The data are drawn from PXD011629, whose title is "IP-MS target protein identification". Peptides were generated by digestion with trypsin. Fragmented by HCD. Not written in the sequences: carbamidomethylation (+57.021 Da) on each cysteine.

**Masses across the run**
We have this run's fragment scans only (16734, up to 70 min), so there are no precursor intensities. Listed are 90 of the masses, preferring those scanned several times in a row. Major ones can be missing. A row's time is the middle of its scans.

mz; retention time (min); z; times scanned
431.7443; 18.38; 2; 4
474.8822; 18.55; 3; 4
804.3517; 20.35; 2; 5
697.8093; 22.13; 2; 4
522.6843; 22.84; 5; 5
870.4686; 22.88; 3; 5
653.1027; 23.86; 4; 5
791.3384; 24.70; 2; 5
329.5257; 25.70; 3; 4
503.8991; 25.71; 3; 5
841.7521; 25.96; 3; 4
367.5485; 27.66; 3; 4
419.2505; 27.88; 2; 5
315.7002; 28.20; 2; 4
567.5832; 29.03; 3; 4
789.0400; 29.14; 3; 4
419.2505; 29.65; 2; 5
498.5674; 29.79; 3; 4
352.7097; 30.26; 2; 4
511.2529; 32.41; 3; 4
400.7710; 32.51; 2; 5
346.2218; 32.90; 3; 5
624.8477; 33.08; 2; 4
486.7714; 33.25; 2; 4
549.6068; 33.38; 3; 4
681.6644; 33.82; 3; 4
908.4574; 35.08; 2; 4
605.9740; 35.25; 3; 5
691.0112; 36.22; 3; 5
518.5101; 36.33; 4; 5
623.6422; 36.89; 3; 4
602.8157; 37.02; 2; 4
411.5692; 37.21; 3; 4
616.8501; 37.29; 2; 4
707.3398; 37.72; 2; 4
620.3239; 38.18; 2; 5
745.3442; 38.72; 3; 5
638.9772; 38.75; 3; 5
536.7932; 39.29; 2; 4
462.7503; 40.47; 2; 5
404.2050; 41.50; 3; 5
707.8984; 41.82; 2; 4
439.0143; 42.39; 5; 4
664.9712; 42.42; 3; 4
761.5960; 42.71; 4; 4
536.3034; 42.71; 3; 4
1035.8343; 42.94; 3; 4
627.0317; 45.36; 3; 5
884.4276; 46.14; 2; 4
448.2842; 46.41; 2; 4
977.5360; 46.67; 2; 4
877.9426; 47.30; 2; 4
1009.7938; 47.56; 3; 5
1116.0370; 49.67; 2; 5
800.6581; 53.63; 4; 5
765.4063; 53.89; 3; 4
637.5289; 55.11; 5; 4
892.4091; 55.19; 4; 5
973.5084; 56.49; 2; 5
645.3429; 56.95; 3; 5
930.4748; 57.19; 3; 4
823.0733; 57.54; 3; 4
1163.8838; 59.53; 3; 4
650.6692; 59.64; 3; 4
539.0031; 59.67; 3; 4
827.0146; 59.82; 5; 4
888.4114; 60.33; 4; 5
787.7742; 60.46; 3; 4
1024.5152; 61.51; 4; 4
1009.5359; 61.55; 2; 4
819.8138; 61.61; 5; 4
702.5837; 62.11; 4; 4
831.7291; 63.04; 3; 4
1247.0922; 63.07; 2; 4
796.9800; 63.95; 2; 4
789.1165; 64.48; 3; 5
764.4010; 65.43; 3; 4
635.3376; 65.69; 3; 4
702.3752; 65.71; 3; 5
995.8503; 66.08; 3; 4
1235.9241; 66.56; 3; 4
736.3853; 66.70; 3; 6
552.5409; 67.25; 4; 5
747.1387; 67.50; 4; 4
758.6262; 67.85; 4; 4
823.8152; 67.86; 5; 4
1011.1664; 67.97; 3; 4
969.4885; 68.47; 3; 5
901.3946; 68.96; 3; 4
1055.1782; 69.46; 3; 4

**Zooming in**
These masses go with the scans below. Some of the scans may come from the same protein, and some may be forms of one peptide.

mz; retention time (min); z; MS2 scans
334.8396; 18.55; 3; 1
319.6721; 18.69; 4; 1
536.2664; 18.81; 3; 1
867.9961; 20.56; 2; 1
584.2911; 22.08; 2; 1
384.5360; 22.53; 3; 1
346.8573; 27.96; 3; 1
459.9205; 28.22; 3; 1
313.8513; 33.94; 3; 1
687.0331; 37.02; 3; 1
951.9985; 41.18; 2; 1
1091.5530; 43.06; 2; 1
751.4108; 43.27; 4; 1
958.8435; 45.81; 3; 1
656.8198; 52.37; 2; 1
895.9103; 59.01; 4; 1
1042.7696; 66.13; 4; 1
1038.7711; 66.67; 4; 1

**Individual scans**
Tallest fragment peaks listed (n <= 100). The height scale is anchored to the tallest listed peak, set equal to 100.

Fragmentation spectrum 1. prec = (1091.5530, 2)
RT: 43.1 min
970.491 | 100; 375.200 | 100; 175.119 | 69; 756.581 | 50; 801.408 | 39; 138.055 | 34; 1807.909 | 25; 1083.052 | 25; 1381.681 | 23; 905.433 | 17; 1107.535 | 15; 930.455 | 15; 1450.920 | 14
Top candidate: LEIPGSRLEQEEPLTDAER
Confidence: 90%
Fragment ions: 175.119 (y(1)) | 375.200 (y(3)) | 801.408 (y(7)) | 905.433 (y(16)-NH3++) | 930.455 (y(8)) | 970.491 (y(17)++) | 1807.909 (b(16))

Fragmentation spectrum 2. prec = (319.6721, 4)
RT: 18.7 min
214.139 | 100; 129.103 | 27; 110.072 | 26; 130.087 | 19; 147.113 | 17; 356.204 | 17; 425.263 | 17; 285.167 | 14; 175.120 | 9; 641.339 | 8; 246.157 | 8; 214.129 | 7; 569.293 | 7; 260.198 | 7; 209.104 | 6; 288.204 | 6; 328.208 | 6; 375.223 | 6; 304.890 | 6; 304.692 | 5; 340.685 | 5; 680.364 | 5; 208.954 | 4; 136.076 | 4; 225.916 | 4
Top candidate: RQAAAHTDHLR
Confidence: 99%
Fragment ions: 110.072 (imm. H) | 175.120 (y(1)) | 285.167 (b(2)) | 288.204 (y(2)) | 328.208 (a(3)) | 356.204 (b(3)) | 425.263 (y(3)) | 641.339 (y(5))

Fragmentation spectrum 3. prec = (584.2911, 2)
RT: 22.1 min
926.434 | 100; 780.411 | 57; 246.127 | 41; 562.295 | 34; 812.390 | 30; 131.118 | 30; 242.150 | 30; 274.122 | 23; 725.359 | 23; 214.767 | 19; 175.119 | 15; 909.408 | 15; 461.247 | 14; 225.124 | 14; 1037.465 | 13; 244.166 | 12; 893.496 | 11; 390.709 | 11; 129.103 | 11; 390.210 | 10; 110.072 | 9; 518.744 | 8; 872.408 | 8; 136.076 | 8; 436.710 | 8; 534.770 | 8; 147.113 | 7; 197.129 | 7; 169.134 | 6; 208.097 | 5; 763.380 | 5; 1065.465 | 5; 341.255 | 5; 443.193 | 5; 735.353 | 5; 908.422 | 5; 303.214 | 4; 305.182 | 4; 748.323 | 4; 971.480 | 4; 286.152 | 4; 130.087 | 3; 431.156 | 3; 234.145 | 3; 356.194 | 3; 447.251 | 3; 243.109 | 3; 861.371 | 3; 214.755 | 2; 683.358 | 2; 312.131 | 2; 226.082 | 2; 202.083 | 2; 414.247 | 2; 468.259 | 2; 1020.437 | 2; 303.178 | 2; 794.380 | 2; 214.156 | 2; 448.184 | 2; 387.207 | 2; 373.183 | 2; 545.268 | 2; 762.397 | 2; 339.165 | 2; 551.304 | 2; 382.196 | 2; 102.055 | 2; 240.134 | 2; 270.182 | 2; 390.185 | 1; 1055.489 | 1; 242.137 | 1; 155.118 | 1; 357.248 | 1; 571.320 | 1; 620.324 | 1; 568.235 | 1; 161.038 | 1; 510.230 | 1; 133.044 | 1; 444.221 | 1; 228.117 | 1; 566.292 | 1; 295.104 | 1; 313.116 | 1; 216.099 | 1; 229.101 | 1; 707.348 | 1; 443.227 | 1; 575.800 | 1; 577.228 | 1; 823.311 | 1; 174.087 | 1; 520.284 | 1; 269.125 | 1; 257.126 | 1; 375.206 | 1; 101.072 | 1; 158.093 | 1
Top candidate: LQNSYTASQR
Confidence: 99%
Fragment ions: 101.072 (imm. Q) | 136.076 (imm. Y) | 158.093 (y(1)-NH3) | 174.087 (int(NS-CO)) | 175.119 (y(1)) | 202.083 (int(NS)) | 214.156 (a(2)) | 216.099 (int(SQ)) | 225.124 (b(2)-NH3) | 242.150 (b(2)) | 243.109 (int(QN)) | 286.152 (y(2)-NH3) | 303.178 (y(2)) | 339.165 (b(3)-NH3) | 356.194 (b(3)) | 373.183 (y(3)-NH3) | 390.210 (y(3)) | 443.227 (b(4)) | 444.221 (y(4)-NH3) | 461.247 (y(4)) | 518.744 (y(9)-H2O++) | 545.268 (y(5)-NH3) | 562.295 (y(5)) | 725.359 (y(6)) | 794.380 (y(7)-H2O) | 812.390 (y(7)) | 908.422 (y(8)-H2O) | 909.408 (y(8)-NH3) | 926.434 (y(8)) | 1037.465 (y(9)-NH3)
Further peaks fit a co-eluting peptide: CIIPNHEKR (2+), giving 274.122 (b(2)) | 303.214 (y(2)) | 387.207 (b(3)) | 683.358 (y(5)) | 780.411 (y(6)) | 893.496 (y(7))

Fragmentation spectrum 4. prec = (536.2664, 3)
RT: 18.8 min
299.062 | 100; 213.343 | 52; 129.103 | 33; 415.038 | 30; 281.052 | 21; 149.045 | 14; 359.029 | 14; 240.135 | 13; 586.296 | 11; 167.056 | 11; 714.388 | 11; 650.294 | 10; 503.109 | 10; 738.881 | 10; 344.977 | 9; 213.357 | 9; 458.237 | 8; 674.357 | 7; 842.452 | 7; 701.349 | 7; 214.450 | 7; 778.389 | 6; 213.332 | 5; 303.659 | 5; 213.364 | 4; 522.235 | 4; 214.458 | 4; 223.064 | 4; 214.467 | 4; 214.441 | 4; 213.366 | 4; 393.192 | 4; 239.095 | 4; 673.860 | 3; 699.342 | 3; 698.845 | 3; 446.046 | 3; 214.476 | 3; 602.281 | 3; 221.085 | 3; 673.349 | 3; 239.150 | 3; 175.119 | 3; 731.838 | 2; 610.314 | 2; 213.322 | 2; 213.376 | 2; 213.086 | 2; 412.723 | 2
Top candidate: KQEESVQKQEAM(+15.99)R
Confidence: 90%
Fragment ions: 175.119 (y(1)) | 239.150 (b(2)-H2O) | 240.135 (b(2)-NH3) | 393.192 (y(3)) | 458.237 (y(4)-CH4SO) | 522.235 (y(4)) | 586.296 (y(5)-CH4SO) | 602.281 (b(5)) | 650.294 (y(5)) | 673.349 (a(6)) | 701.349 (b(6)) | 714.388 (y(6)-CH4SO) | 778.389 (y(6)) | 842.452 (y(7)-CH4SO)

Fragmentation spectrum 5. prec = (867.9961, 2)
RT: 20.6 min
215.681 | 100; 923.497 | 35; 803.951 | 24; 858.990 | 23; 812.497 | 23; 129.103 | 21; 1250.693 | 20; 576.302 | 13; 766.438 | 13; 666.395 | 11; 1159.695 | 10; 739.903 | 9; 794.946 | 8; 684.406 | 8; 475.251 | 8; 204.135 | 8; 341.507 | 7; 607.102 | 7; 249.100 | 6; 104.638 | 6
Top candidate: KKEVAGAKPHITAAEGK
Confidence: 99%
Fragment ions: 129.103 (y(1)-H2O) | 204.135 (y(2)) | 475.251 (y(5)) | 576.302 (y(6)) | 666.395 (b(13)++) | 684.406 (b(7)) | 739.903 (y(15)++) | 766.438 (b(15)++) | 794.946 (b(16)++) | 803.951 (y(16)++) | 812.497 (b(8)) | 858.990 (precursor-H2O++) | 923.497 (y(9)) | 1159.695 (b(11)) | 1250.693 (y(13))

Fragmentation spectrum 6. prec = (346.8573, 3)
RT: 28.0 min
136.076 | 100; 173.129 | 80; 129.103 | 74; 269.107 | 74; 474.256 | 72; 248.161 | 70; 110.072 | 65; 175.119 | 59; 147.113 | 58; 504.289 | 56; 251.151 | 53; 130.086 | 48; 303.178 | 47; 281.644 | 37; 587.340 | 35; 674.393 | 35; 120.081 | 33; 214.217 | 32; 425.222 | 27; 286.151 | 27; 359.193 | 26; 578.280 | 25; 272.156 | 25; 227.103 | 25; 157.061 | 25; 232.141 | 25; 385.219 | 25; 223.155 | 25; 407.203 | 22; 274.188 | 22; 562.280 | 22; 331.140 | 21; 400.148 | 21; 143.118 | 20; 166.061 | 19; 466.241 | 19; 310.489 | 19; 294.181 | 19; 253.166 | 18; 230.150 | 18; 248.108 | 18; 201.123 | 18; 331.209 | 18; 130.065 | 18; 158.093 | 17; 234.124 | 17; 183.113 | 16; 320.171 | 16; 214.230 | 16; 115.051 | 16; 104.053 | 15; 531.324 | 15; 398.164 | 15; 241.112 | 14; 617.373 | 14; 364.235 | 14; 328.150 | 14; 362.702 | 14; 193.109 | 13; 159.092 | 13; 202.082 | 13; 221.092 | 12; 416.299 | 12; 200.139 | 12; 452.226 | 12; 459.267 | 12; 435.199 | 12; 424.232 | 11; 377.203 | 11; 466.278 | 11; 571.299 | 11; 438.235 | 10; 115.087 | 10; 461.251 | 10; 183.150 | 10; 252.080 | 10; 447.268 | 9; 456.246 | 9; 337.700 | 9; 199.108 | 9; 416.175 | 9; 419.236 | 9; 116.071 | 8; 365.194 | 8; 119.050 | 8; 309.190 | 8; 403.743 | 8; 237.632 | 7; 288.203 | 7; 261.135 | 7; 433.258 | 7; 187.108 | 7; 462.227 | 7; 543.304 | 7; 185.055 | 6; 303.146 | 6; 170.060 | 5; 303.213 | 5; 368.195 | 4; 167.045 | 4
Top candidate: SNLHLPETK
Confidence: 99%
Fragment ions: 110.072 (imm. H) | 116.071 (y(2)-NH3++) | 129.103 (y(1)-H2O) | 130.086 (y(1)-NH3) | 147.113 (y(1)) | 185.055 (b(2)-NH3) | 202.082 (b(2)) | 230.150 (y(2)-H2O) | 237.632 (y(4)++) | 248.161 (y(2)) | 328.150 (int(PET)) | 359.193 (y(3)-H2O) | 362.702 (y(6)++) | 364.235 (int(LHL)) | 365.194 (int(NLH)) | 377.203 (y(3)) | 424.232 (a(4)) | 435.199 (b(4)-NH3) | 452.226 (b(4)) | 456.246 (y(4)-H2O) | 474.256 (y(4)) | 587.340 (y(5))

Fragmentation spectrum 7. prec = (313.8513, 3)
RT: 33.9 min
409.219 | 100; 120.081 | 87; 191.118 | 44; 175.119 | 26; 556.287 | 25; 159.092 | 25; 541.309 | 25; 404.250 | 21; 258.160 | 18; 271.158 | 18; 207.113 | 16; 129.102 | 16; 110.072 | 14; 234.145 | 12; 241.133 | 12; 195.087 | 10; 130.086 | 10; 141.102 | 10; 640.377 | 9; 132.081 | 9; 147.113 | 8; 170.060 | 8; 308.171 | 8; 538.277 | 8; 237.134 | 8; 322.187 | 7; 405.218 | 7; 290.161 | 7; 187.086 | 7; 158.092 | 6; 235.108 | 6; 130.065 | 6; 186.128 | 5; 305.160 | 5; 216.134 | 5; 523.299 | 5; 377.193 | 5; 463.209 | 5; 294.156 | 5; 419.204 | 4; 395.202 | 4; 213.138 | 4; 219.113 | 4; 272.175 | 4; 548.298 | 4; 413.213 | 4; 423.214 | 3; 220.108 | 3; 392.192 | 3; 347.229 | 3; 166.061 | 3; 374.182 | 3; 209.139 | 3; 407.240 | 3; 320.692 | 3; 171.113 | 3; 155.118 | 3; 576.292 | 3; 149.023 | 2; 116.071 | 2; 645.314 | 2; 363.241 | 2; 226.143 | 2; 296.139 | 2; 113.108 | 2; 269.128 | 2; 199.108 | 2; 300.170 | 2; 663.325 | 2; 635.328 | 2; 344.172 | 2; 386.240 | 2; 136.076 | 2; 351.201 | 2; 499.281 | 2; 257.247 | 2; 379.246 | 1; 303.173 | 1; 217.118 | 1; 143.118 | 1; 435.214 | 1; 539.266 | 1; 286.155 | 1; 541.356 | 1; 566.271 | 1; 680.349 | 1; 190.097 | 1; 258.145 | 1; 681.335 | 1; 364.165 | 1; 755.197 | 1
Top candidate: LWVHGLSK
Confidence: 98%
Fragment ions: 110.072 (imm. H) | 129.102 (y(1)-H2O) | 130.086 (y(1)-NH3) | 147.113 (y(1)) | 159.092 (imm. W) | 216.134 (y(2)-H2O) | 217.118 (y(2)-NH3) | 234.145 (y(2)) | 258.145 (int(GLS)) | 271.158 (y(5)++) | 272.175 (a(2)) | 294.156 (int(VHG)) | 300.170 (b(2)) | 308.171 (int(HGL)) | 320.692 (y(6)++) | 347.229 (y(3)) | 386.240 (y(4)-H2O) | 395.202 (int(HGLS)) | 404.250 (y(4)) | 405.218 (y(7)-NH3++) | 407.240 (int(VHGL)) | 423.214 (int(WVH)) | 523.299 (y(5)-H2O) | 541.309 (y(5)) | 640.377 (y(6))

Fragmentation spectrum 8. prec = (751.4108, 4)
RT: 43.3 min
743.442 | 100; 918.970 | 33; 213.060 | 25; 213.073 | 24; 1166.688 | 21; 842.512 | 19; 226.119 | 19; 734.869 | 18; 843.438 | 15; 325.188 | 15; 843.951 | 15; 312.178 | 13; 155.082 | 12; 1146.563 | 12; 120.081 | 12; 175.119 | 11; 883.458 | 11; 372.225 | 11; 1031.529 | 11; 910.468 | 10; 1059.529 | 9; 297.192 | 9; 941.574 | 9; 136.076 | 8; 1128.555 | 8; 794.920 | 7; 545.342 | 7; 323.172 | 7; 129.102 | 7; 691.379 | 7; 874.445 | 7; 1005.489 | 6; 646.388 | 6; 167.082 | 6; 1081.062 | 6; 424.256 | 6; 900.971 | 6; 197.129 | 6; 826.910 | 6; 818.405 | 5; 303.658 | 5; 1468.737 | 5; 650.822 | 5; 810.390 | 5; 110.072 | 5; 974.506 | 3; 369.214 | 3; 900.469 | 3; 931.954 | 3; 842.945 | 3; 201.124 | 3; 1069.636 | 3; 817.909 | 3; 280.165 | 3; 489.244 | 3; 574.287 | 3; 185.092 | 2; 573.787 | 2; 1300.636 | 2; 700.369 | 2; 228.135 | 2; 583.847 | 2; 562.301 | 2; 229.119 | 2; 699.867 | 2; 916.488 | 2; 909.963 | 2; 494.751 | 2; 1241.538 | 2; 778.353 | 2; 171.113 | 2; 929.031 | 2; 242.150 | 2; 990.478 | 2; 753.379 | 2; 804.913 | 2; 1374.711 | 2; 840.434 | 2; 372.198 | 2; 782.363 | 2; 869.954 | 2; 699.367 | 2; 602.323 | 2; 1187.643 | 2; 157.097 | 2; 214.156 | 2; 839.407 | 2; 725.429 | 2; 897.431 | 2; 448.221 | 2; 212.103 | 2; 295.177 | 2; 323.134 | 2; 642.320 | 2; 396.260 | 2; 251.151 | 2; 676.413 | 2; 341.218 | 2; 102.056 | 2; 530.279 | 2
Top candidate: KHLHSGQEAASPGPAPSLAPGAVVPTSVIAR
Confidence: 99%
Fragment ions: 102.056 (imm. E) | 110.072 (imm. H) | 155.082 (int(PG)) | 157.097 (int(SP-CO)) | 167.082 (int(SP-H2O)) | 171.113 (int(AV)) | 175.119 (y(1)) | 185.092 (int(SP)) | 197.129 (int(VP)) | 201.124 (int(SL)) | 226.119 (int(GPA)) | 228.135 (int(GAV)) | 251.151 (int(HL)) | 323.172 (int(PGPA)) | 325.188 (int(PGAV)) | 369.214 (int(APSL)) | 372.225 (y(7)++) | 424.256 (int(PGAVV)) | 494.751 (b(9)++) | 545.342 (y(5)) | 573.787 (b(11)++) | 574.287 (b(11)++ M+1) | 583.847 (y(12)++) | 646.388 (y(6)) | 650.822 (b(13)++) | 725.429 (y(7)-H2O) | 734.869 (b(15)++) | 743.442 (y(7)) | 817.909 (b(17)-H2O++) | 818.405 (b(17)-NH3++) | 826.910 (b(17)++) | 842.512 (y(8)) | 874.445 (b(18)-H2O++) | 883.458 (b(18)++) | 909.963 (b(19)-H2O++) | 910.468 (b(19)-NH3++) | 918.970 (b(19)++) | 929.031 (y(20)++) | 941.574 (y(9)) | 1031.529 (b(22)++) | 1059.529 (b(10)) | 1069.636 (y(11)) | 1081.062 (b(23)++) | 1128.555 (b(11)-H2O) | 1146.563 (b(11)) | 1166.688 (y(12)) | 1300.636 (b(13)) | 1468.737 (b(15))

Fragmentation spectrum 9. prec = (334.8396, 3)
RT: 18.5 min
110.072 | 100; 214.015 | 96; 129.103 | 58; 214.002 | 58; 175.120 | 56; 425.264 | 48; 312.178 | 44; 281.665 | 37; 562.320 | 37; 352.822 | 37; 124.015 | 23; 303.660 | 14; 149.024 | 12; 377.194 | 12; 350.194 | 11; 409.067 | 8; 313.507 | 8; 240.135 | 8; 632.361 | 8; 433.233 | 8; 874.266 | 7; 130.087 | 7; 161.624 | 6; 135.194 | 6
Top candidate: M(+15.99)GVHHLHR
Confidence: 99%
Fragment ions: 110.072 (imm. H) | 175.120 (y(1)) | 240.135 (b(3)-CH4SO) | 281.665 (y(4)++) | 312.178 (y(2)) | 313.507 (precursor-CH4SO+++) | 350.194 (y(5)++) | 377.194 (b(4)-CH4SO) | 425.264 (y(3)) | 562.320 (y(4))

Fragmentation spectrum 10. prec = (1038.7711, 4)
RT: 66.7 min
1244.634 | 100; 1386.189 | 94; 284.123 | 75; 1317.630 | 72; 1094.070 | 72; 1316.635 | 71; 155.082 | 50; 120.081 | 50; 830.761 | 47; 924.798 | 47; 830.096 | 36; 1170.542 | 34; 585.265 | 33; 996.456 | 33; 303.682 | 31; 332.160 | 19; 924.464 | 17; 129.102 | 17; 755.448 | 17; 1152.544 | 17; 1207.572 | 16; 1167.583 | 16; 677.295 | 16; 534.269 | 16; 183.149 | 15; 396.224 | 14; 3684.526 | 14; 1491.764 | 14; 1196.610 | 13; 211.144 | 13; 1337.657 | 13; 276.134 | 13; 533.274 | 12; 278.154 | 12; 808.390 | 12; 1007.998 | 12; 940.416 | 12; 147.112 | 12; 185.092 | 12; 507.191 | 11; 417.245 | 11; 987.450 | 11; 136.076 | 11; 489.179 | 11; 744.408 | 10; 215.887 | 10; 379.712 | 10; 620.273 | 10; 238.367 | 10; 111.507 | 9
Top candidate: EMYTLGITNFPIPGEPGFPLNAIYAKPANKQEDEVMR via the M+1 peak
Confidence: 90%
Fragment ions: 120.081 (imm. F) | 136.076 (imm. Y) | 155.082 (int(PG)) | 183.149 (int(PI-CO)) | 211.144 (int(PI)) | 284.123 (int(PGE)) | 396.224 (int(PLNA)) | 507.191 (b(4)-H2O) | 534.269 (y(4)) | 585.265 (int(PGEPGF)) | 620.273 (b(5)-H2O) | 677.295 (b(6)-H2O) | 808.390 (b(7)) | 830.096 (y(22)+++) | 924.464 (y(25)+++) | 924.798 (y(25)+++ M+1) | 1094.070 (y(19)++) | 1152.544 (b(10)-H2O) | 1167.583 (y(20)++) | 1170.542 (b(10)) | 1244.634 (y(22)++) | 1316.635 (y(11)) | 1317.630 (y(11) M+1) | 1337.657 (y(24)++) | 1386.189 (y(25)++)

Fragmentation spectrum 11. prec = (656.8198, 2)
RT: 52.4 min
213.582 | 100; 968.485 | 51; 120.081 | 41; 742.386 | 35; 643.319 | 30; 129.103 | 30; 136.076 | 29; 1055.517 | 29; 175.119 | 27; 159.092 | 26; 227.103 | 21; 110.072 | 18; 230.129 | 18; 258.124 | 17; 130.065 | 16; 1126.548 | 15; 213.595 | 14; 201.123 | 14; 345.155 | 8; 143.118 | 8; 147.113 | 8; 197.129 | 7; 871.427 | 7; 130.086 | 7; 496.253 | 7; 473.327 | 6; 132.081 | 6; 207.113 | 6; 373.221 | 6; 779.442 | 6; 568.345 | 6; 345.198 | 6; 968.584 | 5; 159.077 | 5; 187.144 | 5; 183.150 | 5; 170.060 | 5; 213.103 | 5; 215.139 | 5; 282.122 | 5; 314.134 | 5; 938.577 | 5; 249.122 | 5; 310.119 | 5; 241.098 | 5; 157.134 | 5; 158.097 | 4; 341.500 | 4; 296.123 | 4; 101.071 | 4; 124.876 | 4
Top candidate: WASPEVFSFSR
Confidence: 99%
Fragment ions: 120.081 (imm. F) | 159.077 (int(AS)) | 159.092 (imm. W) | 175.119 (y(1)) | 227.103 (int(PE)) | 230.129 (a(2)) | 258.124 (b(2)) | 296.123 (int(SPE-H2O)) | 314.134 (int(SPE)) | 345.155 (b(3)) | 496.253 (y(4)) | 643.319 (y(5)) | 742.386 (y(6)) | 871.427 (y(7)) | 968.485 (y(8)) | 1055.517 (y(9)) | 1126.548 (y(10))

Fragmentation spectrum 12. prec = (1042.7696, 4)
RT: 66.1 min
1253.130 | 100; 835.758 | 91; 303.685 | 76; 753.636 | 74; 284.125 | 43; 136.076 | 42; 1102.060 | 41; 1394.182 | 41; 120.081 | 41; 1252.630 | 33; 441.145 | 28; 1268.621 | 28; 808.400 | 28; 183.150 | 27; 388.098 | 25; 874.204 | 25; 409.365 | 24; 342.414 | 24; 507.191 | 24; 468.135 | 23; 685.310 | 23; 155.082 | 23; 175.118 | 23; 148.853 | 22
Top candidate: EMYTLGITNFPIPGEPGFPLNAIYAKPANKQEDEVM(+15.99)R via the M+1 peak
Confidence: 50%
Fragment ions: 120.081 (imm. F) | 136.076 (imm. Y) | 175.118 (y(1)) | 284.125 (int(PGE)) | 507.191 (b(4)-H2O) | 1102.060 (y(19)++) | 1252.630 (y(22)++) | 1253.130 (y(22)++ M+1) | 1268.621 (y(11)-CH4SO) | 1394.182 (y(25)++)

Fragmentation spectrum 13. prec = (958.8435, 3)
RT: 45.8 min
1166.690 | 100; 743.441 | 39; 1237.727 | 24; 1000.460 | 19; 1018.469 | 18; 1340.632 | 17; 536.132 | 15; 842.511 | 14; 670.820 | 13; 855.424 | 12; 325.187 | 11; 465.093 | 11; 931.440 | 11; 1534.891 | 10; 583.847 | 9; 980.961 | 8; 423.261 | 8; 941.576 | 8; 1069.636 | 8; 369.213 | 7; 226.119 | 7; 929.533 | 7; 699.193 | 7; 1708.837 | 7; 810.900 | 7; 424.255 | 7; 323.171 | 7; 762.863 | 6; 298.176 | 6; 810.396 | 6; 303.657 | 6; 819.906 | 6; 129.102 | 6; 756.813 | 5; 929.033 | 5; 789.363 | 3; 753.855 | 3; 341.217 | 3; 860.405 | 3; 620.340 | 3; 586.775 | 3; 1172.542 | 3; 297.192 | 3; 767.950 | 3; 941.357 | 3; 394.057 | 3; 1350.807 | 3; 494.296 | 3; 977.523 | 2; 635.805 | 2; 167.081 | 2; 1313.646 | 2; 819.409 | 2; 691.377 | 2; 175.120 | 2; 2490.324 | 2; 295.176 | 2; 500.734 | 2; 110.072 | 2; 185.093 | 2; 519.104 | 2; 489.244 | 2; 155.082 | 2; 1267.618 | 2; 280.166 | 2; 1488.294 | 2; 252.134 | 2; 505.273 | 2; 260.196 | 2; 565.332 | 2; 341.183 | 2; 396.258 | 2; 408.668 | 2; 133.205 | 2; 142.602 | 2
Against scan 8, the neutral mass is about 128.11 Da lighter. Recurring here: that scan's y(1), y(7), y(8), y(9), y(11), y(12), y(12)++ and y(20)++. Shifted by that mass, divided by the ion's charge: scan 8's b(10) to 931.440 (b(9) here), b(11) to 1018.469 (b(10) here), b(13) to 1172.542 (b(12) here), b(13)++ to 586.775 (b(12)++ here), b(15) to 1340.632 (b(14) here).
Top candidate: HLHSGQEAASPGPAPSLAPGAVVPTSVIAR
Confidence: 90%
Fragment ions: 110.072 (imm. H) | 155.082 (int(PG)) | 167.081 (int(SP-H2O)) | 175.120 (y(1)) | 185.093 (int(SP)) | 226.119 (int(GPA)) | 252.134 (int(PGP)) | 280.166 (int(PSL-H2O)) | 298.176 (int(PSL)) | 323.171 (int(PGPA)) | 325.187 (int(PGAV)) | 369.213 (int(APSL)) | 424.255 (int(PGAVV)) | 500.734 (b(10)-H2O++) | 583.847 (y(12)++) | 586.775 (b(12)++) | 670.820 (b(14)++) | 743.441 (y(7)) | 753.855 (b(16)-H2O++) | 762.863 (b(16)++) | 767.950 (y(16)++) | 789.363 (b(7)) | 810.396 (b(17)-H2O++) | 810.900 (b(17)-H2O++ M+1) | 819.409 (b(17)++) | 842.511 (y(8)) | 860.405 (b(8)) | 929.033 (y(20)++) | 929.533 (y(20)++ M+1) | 931.440 (b(9)) | 941.576 (y(9)) | 1000.460 (b(10)-H2O) | 1018.469 (b(10)) | 1069.636 (y(11)) | 1166.690 (y(12)) | 1172.542 (b(12)) | 1237.727 (y(13)) | 1340.632 (b(14)) | 1350.807 (y(14)) | 1534.891 (y(16)) | 1708.837 (b(18))

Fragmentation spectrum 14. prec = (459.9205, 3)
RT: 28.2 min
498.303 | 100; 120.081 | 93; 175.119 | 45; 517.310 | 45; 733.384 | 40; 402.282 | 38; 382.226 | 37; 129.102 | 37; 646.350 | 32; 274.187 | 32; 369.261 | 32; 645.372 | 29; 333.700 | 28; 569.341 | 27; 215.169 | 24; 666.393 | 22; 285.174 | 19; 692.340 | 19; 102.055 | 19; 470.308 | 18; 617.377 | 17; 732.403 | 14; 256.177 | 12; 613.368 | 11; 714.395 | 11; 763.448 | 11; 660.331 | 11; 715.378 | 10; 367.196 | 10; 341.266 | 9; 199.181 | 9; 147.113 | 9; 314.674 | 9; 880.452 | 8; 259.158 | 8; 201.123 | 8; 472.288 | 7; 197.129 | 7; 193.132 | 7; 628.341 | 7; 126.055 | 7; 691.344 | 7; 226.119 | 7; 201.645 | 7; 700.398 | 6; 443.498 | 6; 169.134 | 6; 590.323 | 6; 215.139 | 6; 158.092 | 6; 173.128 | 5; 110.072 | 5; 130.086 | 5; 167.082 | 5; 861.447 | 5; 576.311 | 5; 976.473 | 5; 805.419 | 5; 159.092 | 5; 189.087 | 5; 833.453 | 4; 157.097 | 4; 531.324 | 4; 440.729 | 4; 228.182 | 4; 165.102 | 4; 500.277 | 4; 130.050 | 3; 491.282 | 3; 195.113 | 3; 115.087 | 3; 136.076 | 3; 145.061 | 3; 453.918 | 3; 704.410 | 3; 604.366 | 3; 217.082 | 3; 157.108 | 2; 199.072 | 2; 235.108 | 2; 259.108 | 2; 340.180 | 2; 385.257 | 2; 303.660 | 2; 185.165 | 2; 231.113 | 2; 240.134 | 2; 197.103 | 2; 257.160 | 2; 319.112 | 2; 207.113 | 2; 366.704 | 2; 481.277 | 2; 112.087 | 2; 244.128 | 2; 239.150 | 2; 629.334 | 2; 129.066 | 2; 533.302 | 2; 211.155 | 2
Top candidate: RVIEFSEDKVR
Confidence: 99%
Fragment ions: 102.055 (imm. E) | 112.087 (imm. R-NH3) | 120.081 (b(2)-NH3++) | 157.108 (y(1)-H2O) | 158.092 (y(1)-NH3) | 175.119 (y(1)) | 189.087 (int(SE-CO)) | 193.132 (y(3)-NH3++) | 199.072 (int(SE-H2O)) | 201.645 (y(3)++) | 207.113 (int(FS-CO)) | 217.082 (int(SE)) | 228.182 (a(2)) | 235.108 (int(FS)) | 239.150 (b(2)-NH3) | 244.128 (int(DK)) | 256.177 (b(2)) | 257.160 (y(2)-NH3) | 259.158 (y(4)++) | 274.187 (y(2)) | 314.674 (b(5)-NH3++) | 341.266 (a(3)) | 366.704 (b(6)++) | 367.196 (y(6)++) | 369.261 (b(3)) | 385.257 (y(3)-NH3) | 402.282 (y(3)) | 440.729 (y(7)++) | 453.918 (precursor-H2O+++) | 470.308 (a(4)) | 481.277 (b(4)-NH3) | 498.303 (b(4)) | 500.277 (y(4)-NH3) | 517.310 (y(4)) | 617.377 (a(5)) | 628.341 (b(5)-NH3) | 645.372 (b(5)) | 646.350 (y(5)) | 704.410 (a(6)) | 714.395 (b(6)-H2O) | 715.378 (b(6)-NH3) | 732.403 (b(6)) | 733.384 (y(6)) | 833.453 (a(7)) | 861.447 (b(7)) | 880.452 (y(7)) | 976.473 (b(8))

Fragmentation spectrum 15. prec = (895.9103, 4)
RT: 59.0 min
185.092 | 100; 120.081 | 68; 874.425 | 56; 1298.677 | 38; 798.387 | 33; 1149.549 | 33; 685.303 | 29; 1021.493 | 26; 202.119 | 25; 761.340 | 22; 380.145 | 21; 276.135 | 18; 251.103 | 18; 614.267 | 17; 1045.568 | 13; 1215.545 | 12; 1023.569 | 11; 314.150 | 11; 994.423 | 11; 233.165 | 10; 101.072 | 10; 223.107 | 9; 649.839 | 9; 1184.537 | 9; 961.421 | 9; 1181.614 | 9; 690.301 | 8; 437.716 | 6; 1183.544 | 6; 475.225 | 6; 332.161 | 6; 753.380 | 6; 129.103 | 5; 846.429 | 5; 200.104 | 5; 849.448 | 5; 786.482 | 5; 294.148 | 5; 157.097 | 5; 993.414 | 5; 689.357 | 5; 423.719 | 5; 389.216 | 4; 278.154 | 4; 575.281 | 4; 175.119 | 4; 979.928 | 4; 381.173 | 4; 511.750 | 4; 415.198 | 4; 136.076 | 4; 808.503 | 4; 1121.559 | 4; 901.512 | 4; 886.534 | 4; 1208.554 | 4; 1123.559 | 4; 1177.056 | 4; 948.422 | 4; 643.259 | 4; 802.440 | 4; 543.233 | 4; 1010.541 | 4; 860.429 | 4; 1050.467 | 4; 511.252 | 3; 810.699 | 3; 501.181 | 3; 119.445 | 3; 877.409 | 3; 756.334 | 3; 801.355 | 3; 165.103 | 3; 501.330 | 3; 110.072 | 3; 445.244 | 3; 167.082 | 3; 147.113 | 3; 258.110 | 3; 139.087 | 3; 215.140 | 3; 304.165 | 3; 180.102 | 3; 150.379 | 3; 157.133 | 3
Top candidate: no reliable match

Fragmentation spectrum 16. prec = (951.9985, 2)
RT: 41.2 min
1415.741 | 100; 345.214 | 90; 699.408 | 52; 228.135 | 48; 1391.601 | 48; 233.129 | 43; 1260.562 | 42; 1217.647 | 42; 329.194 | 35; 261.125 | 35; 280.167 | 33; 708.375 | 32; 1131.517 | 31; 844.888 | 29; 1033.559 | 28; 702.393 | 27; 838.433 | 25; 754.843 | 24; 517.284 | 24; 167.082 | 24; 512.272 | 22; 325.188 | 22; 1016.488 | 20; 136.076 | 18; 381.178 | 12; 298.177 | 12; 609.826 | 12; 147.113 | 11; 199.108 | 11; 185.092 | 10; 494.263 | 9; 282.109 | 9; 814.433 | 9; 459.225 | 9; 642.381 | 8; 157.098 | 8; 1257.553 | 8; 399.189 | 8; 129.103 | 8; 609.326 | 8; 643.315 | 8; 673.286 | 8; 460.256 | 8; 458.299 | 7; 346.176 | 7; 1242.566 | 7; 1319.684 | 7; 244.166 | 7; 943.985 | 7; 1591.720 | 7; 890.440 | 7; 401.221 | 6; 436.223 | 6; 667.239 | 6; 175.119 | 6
Top candidate: LNPYPTPSPPHPLYPGR
Confidence: 99%
Fragment ions: 136.076 (imm. Y) | 175.119 (y(1)) | 228.135 (b(2)) | 325.188 (b(3)) | 329.194 (y(3)) | 459.225 (int(PYPT)) | 517.284 (y(9)++) | 609.326 (y(11)++) | 609.826 (y(11)++ M+1) | 702.393 (y(6)) | 708.375 (y(13)++) | 838.433 (y(15)++) | 1033.559 (y(9)) | 1217.647 (y(11)) | 1415.741 (y(13))

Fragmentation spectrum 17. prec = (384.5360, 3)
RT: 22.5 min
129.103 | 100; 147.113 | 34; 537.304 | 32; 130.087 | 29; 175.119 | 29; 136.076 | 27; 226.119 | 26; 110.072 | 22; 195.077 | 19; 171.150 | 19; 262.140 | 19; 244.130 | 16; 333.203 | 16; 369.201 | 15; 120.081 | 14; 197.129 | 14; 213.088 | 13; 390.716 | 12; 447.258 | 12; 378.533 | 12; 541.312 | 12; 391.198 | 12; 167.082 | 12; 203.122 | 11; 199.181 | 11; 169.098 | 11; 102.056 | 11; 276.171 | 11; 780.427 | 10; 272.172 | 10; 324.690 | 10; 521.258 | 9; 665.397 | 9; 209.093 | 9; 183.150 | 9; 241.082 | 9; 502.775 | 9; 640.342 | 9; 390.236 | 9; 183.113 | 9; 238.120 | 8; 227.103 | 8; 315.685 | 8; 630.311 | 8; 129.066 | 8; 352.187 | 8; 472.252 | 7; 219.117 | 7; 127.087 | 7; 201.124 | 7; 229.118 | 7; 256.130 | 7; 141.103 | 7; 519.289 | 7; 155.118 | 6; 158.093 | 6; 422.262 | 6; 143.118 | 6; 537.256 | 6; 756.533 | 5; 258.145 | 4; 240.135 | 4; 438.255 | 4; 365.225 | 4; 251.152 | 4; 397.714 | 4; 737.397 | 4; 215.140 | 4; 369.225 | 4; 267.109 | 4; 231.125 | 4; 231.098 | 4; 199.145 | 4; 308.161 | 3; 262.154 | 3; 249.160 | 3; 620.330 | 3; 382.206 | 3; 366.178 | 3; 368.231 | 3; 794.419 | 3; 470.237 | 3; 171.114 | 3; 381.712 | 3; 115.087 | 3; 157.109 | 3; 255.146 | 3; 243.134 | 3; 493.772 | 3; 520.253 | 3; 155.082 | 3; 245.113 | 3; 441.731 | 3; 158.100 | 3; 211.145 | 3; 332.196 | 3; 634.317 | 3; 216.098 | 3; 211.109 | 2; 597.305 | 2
Top candidate: EELDKFKDK
Confidence: 99%
Fragment ions: 102.056 (a(1)) | 120.081 (imm. F) | 129.103 (y(1)-H2O) | 130.087 (y(1)-NH3) | 147.113 (y(1)) | 231.098 (a(2)) | 241.082 (b(2)-H2O) | 244.130 (y(2)-H2O) | 245.113 (y(2)-NH3) | 262.140 (y(2)) | 324.690 (y(5)-NH3++) | 333.203 (y(5)++) | 378.533 (precursor-H2O+++) | 381.712 (y(6)-H2O++) | 382.206 (y(6)-NH3++) | 390.236 (y(3)) | 390.716 (y(6)++) | 391.198 (int(DKF)) | 438.255 (y(7)-H2O++) | 447.258 (y(7)++) | 502.775 (y(8)-H2O++) | 519.289 (y(4)-H2O) | 537.304 (y(4)) | 665.397 (y(5)) | 780.427 (y(6))
Further peaks fit a co-eluting peptide: VVASGPGLEHGK (3+), giving 199.145 (b(2)) | 470.237 (y(4)) | 640.342 (y(6)) | 737.397 (y(7)) | 794.419 (y(8))

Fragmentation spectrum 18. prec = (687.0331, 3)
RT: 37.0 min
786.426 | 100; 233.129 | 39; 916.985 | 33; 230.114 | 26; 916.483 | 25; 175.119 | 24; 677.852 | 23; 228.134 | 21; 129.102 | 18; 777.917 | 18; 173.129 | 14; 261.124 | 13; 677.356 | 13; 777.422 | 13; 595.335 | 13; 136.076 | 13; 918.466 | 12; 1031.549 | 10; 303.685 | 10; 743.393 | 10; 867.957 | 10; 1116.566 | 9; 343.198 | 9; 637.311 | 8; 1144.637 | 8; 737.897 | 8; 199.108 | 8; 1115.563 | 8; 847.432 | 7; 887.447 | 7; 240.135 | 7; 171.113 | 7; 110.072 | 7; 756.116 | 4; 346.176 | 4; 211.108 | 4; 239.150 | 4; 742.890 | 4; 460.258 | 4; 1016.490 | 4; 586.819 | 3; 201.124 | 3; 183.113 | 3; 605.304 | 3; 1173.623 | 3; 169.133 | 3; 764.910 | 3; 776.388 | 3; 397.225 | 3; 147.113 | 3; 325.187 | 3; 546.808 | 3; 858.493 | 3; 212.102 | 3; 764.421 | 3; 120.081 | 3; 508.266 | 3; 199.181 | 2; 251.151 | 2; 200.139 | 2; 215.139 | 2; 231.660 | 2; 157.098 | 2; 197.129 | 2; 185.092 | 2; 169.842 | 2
Against scan 16, this peptide measures about 156.10 Da heavier. Recurring here: scan 16's b(2), b(3) and y(1). Shifted by that mass, divided by the ion's charge: scan 16's y(6) to 858.493 (y(7) here), y(9)++ to 595.335 (y(10)++ here), y(13)++ to 786.426 (y(14)++ here), y(15)++ to 916.483 (y(16)++ here).
Top candidate: LNPYPTPSPPHPLYPGRR
Confidence: 90%
Fragment ions: 110.072 (imm. H) | 136.076 (imm. Y) | 157.098 (int(PS-CO)) | 171.113 (int(PT-CO)) | 175.119 (y(1)) | 185.092 (int(PS)) | 199.108 (int(PT)) | 200.139 (a(2)) | 211.108 (b(2)-NH3) | 212.102 (int(NP)) | 228.134 (b(2)) | 233.129 (int(PY-CO)) | 261.124 (int(PY)) | 325.187 (b(3)) | 546.808 (y(9)++) | 586.819 (y(10)-NH3++) | 595.335 (y(10)++) | 737.897 (y(13)++) | 777.422 (y(14)-H2O++) | 777.917 (y(14)-NH3++) | 786.426 (y(14)++) | 858.493 (y(7)) | 867.957 (y(15)++) | 916.483 (y(16)++) | 916.985 (y(16)++ M+1)
Further peaks fit a co-eluting peptide: TQILAASYELHK (2+), giving 147.113 (y(1)) | 230.114 (b(2)) | 343.198 (b(3)) | 847.432 (y(7)) | 918.466 (y(8)) | 1031.549 (y(9)) | 1144.637 (y(10))

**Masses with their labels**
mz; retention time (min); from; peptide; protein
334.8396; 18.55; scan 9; M(+15.99)GVHHLHR; TJAP1
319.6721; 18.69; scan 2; RQAAAHTDHLR; IMMT
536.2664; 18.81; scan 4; KQEESVQKQEAM(+15.99)R; ATAD3A (or a close relative)
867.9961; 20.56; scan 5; KKEVAGAKPHITAAEGK; IMMT
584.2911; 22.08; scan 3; LQNSYTASQR; TJAP1
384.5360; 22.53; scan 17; EELDKFKDK; TJAP1
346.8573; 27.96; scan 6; SNLHLPETK; CRYBG1
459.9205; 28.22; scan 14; RVIEFSEDKVR; TJAP1
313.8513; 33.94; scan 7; LWVHGLSK; SEMG2 (or a close relative)
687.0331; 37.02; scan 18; LNPYPTPSPPHPLYPGRR; TJAP1
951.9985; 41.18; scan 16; LNPYPTPSPPHPLYPGR; TJAP1
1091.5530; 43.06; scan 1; LEIPGSRLEQEEPLTDAER; TJAP1
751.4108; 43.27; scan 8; KHLHSGQEAASPGPAPSLAPGAVVPTSVIAR; TJAP1
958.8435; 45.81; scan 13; HLHSGQEAASPGPAPSLAPGAVVPTSVIAR; TJAP1
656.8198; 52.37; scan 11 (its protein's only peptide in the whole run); WASPEVFSFSR; ITK (rests on one peptide)
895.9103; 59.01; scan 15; not assigned; -
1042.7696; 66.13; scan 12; EMYTLGITNFPIPGEPGFPLNAIYAKPANKQEDEVM(+15.99)R via the M+1 peak (uncertain); ARPC3, if the peptide is right
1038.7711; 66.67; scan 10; EMYTLGITNFPIPGEPGFPLNAIYAKPANKQEDEVMR via the M+1 peak; ARPC3

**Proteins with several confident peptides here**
- Scans 1, 3, 8, 9, 13, 14, 16, 17 and 18: 9 peptides of Tight junction-associated protein 1 (TJAP1, Q5JTD0, Homo sapiens). These scans cover residues 23-41, 86-94, 98-107, 204-234, 313-340 and 535-542 of its 557 residues.
- Scans 2 and 5: 2 peptides of MICOS complex subunit MIC60 (IMMT, Q16891, Homo sapiens). These scans cover residues 314-330 and 485-495 of its 758 residues.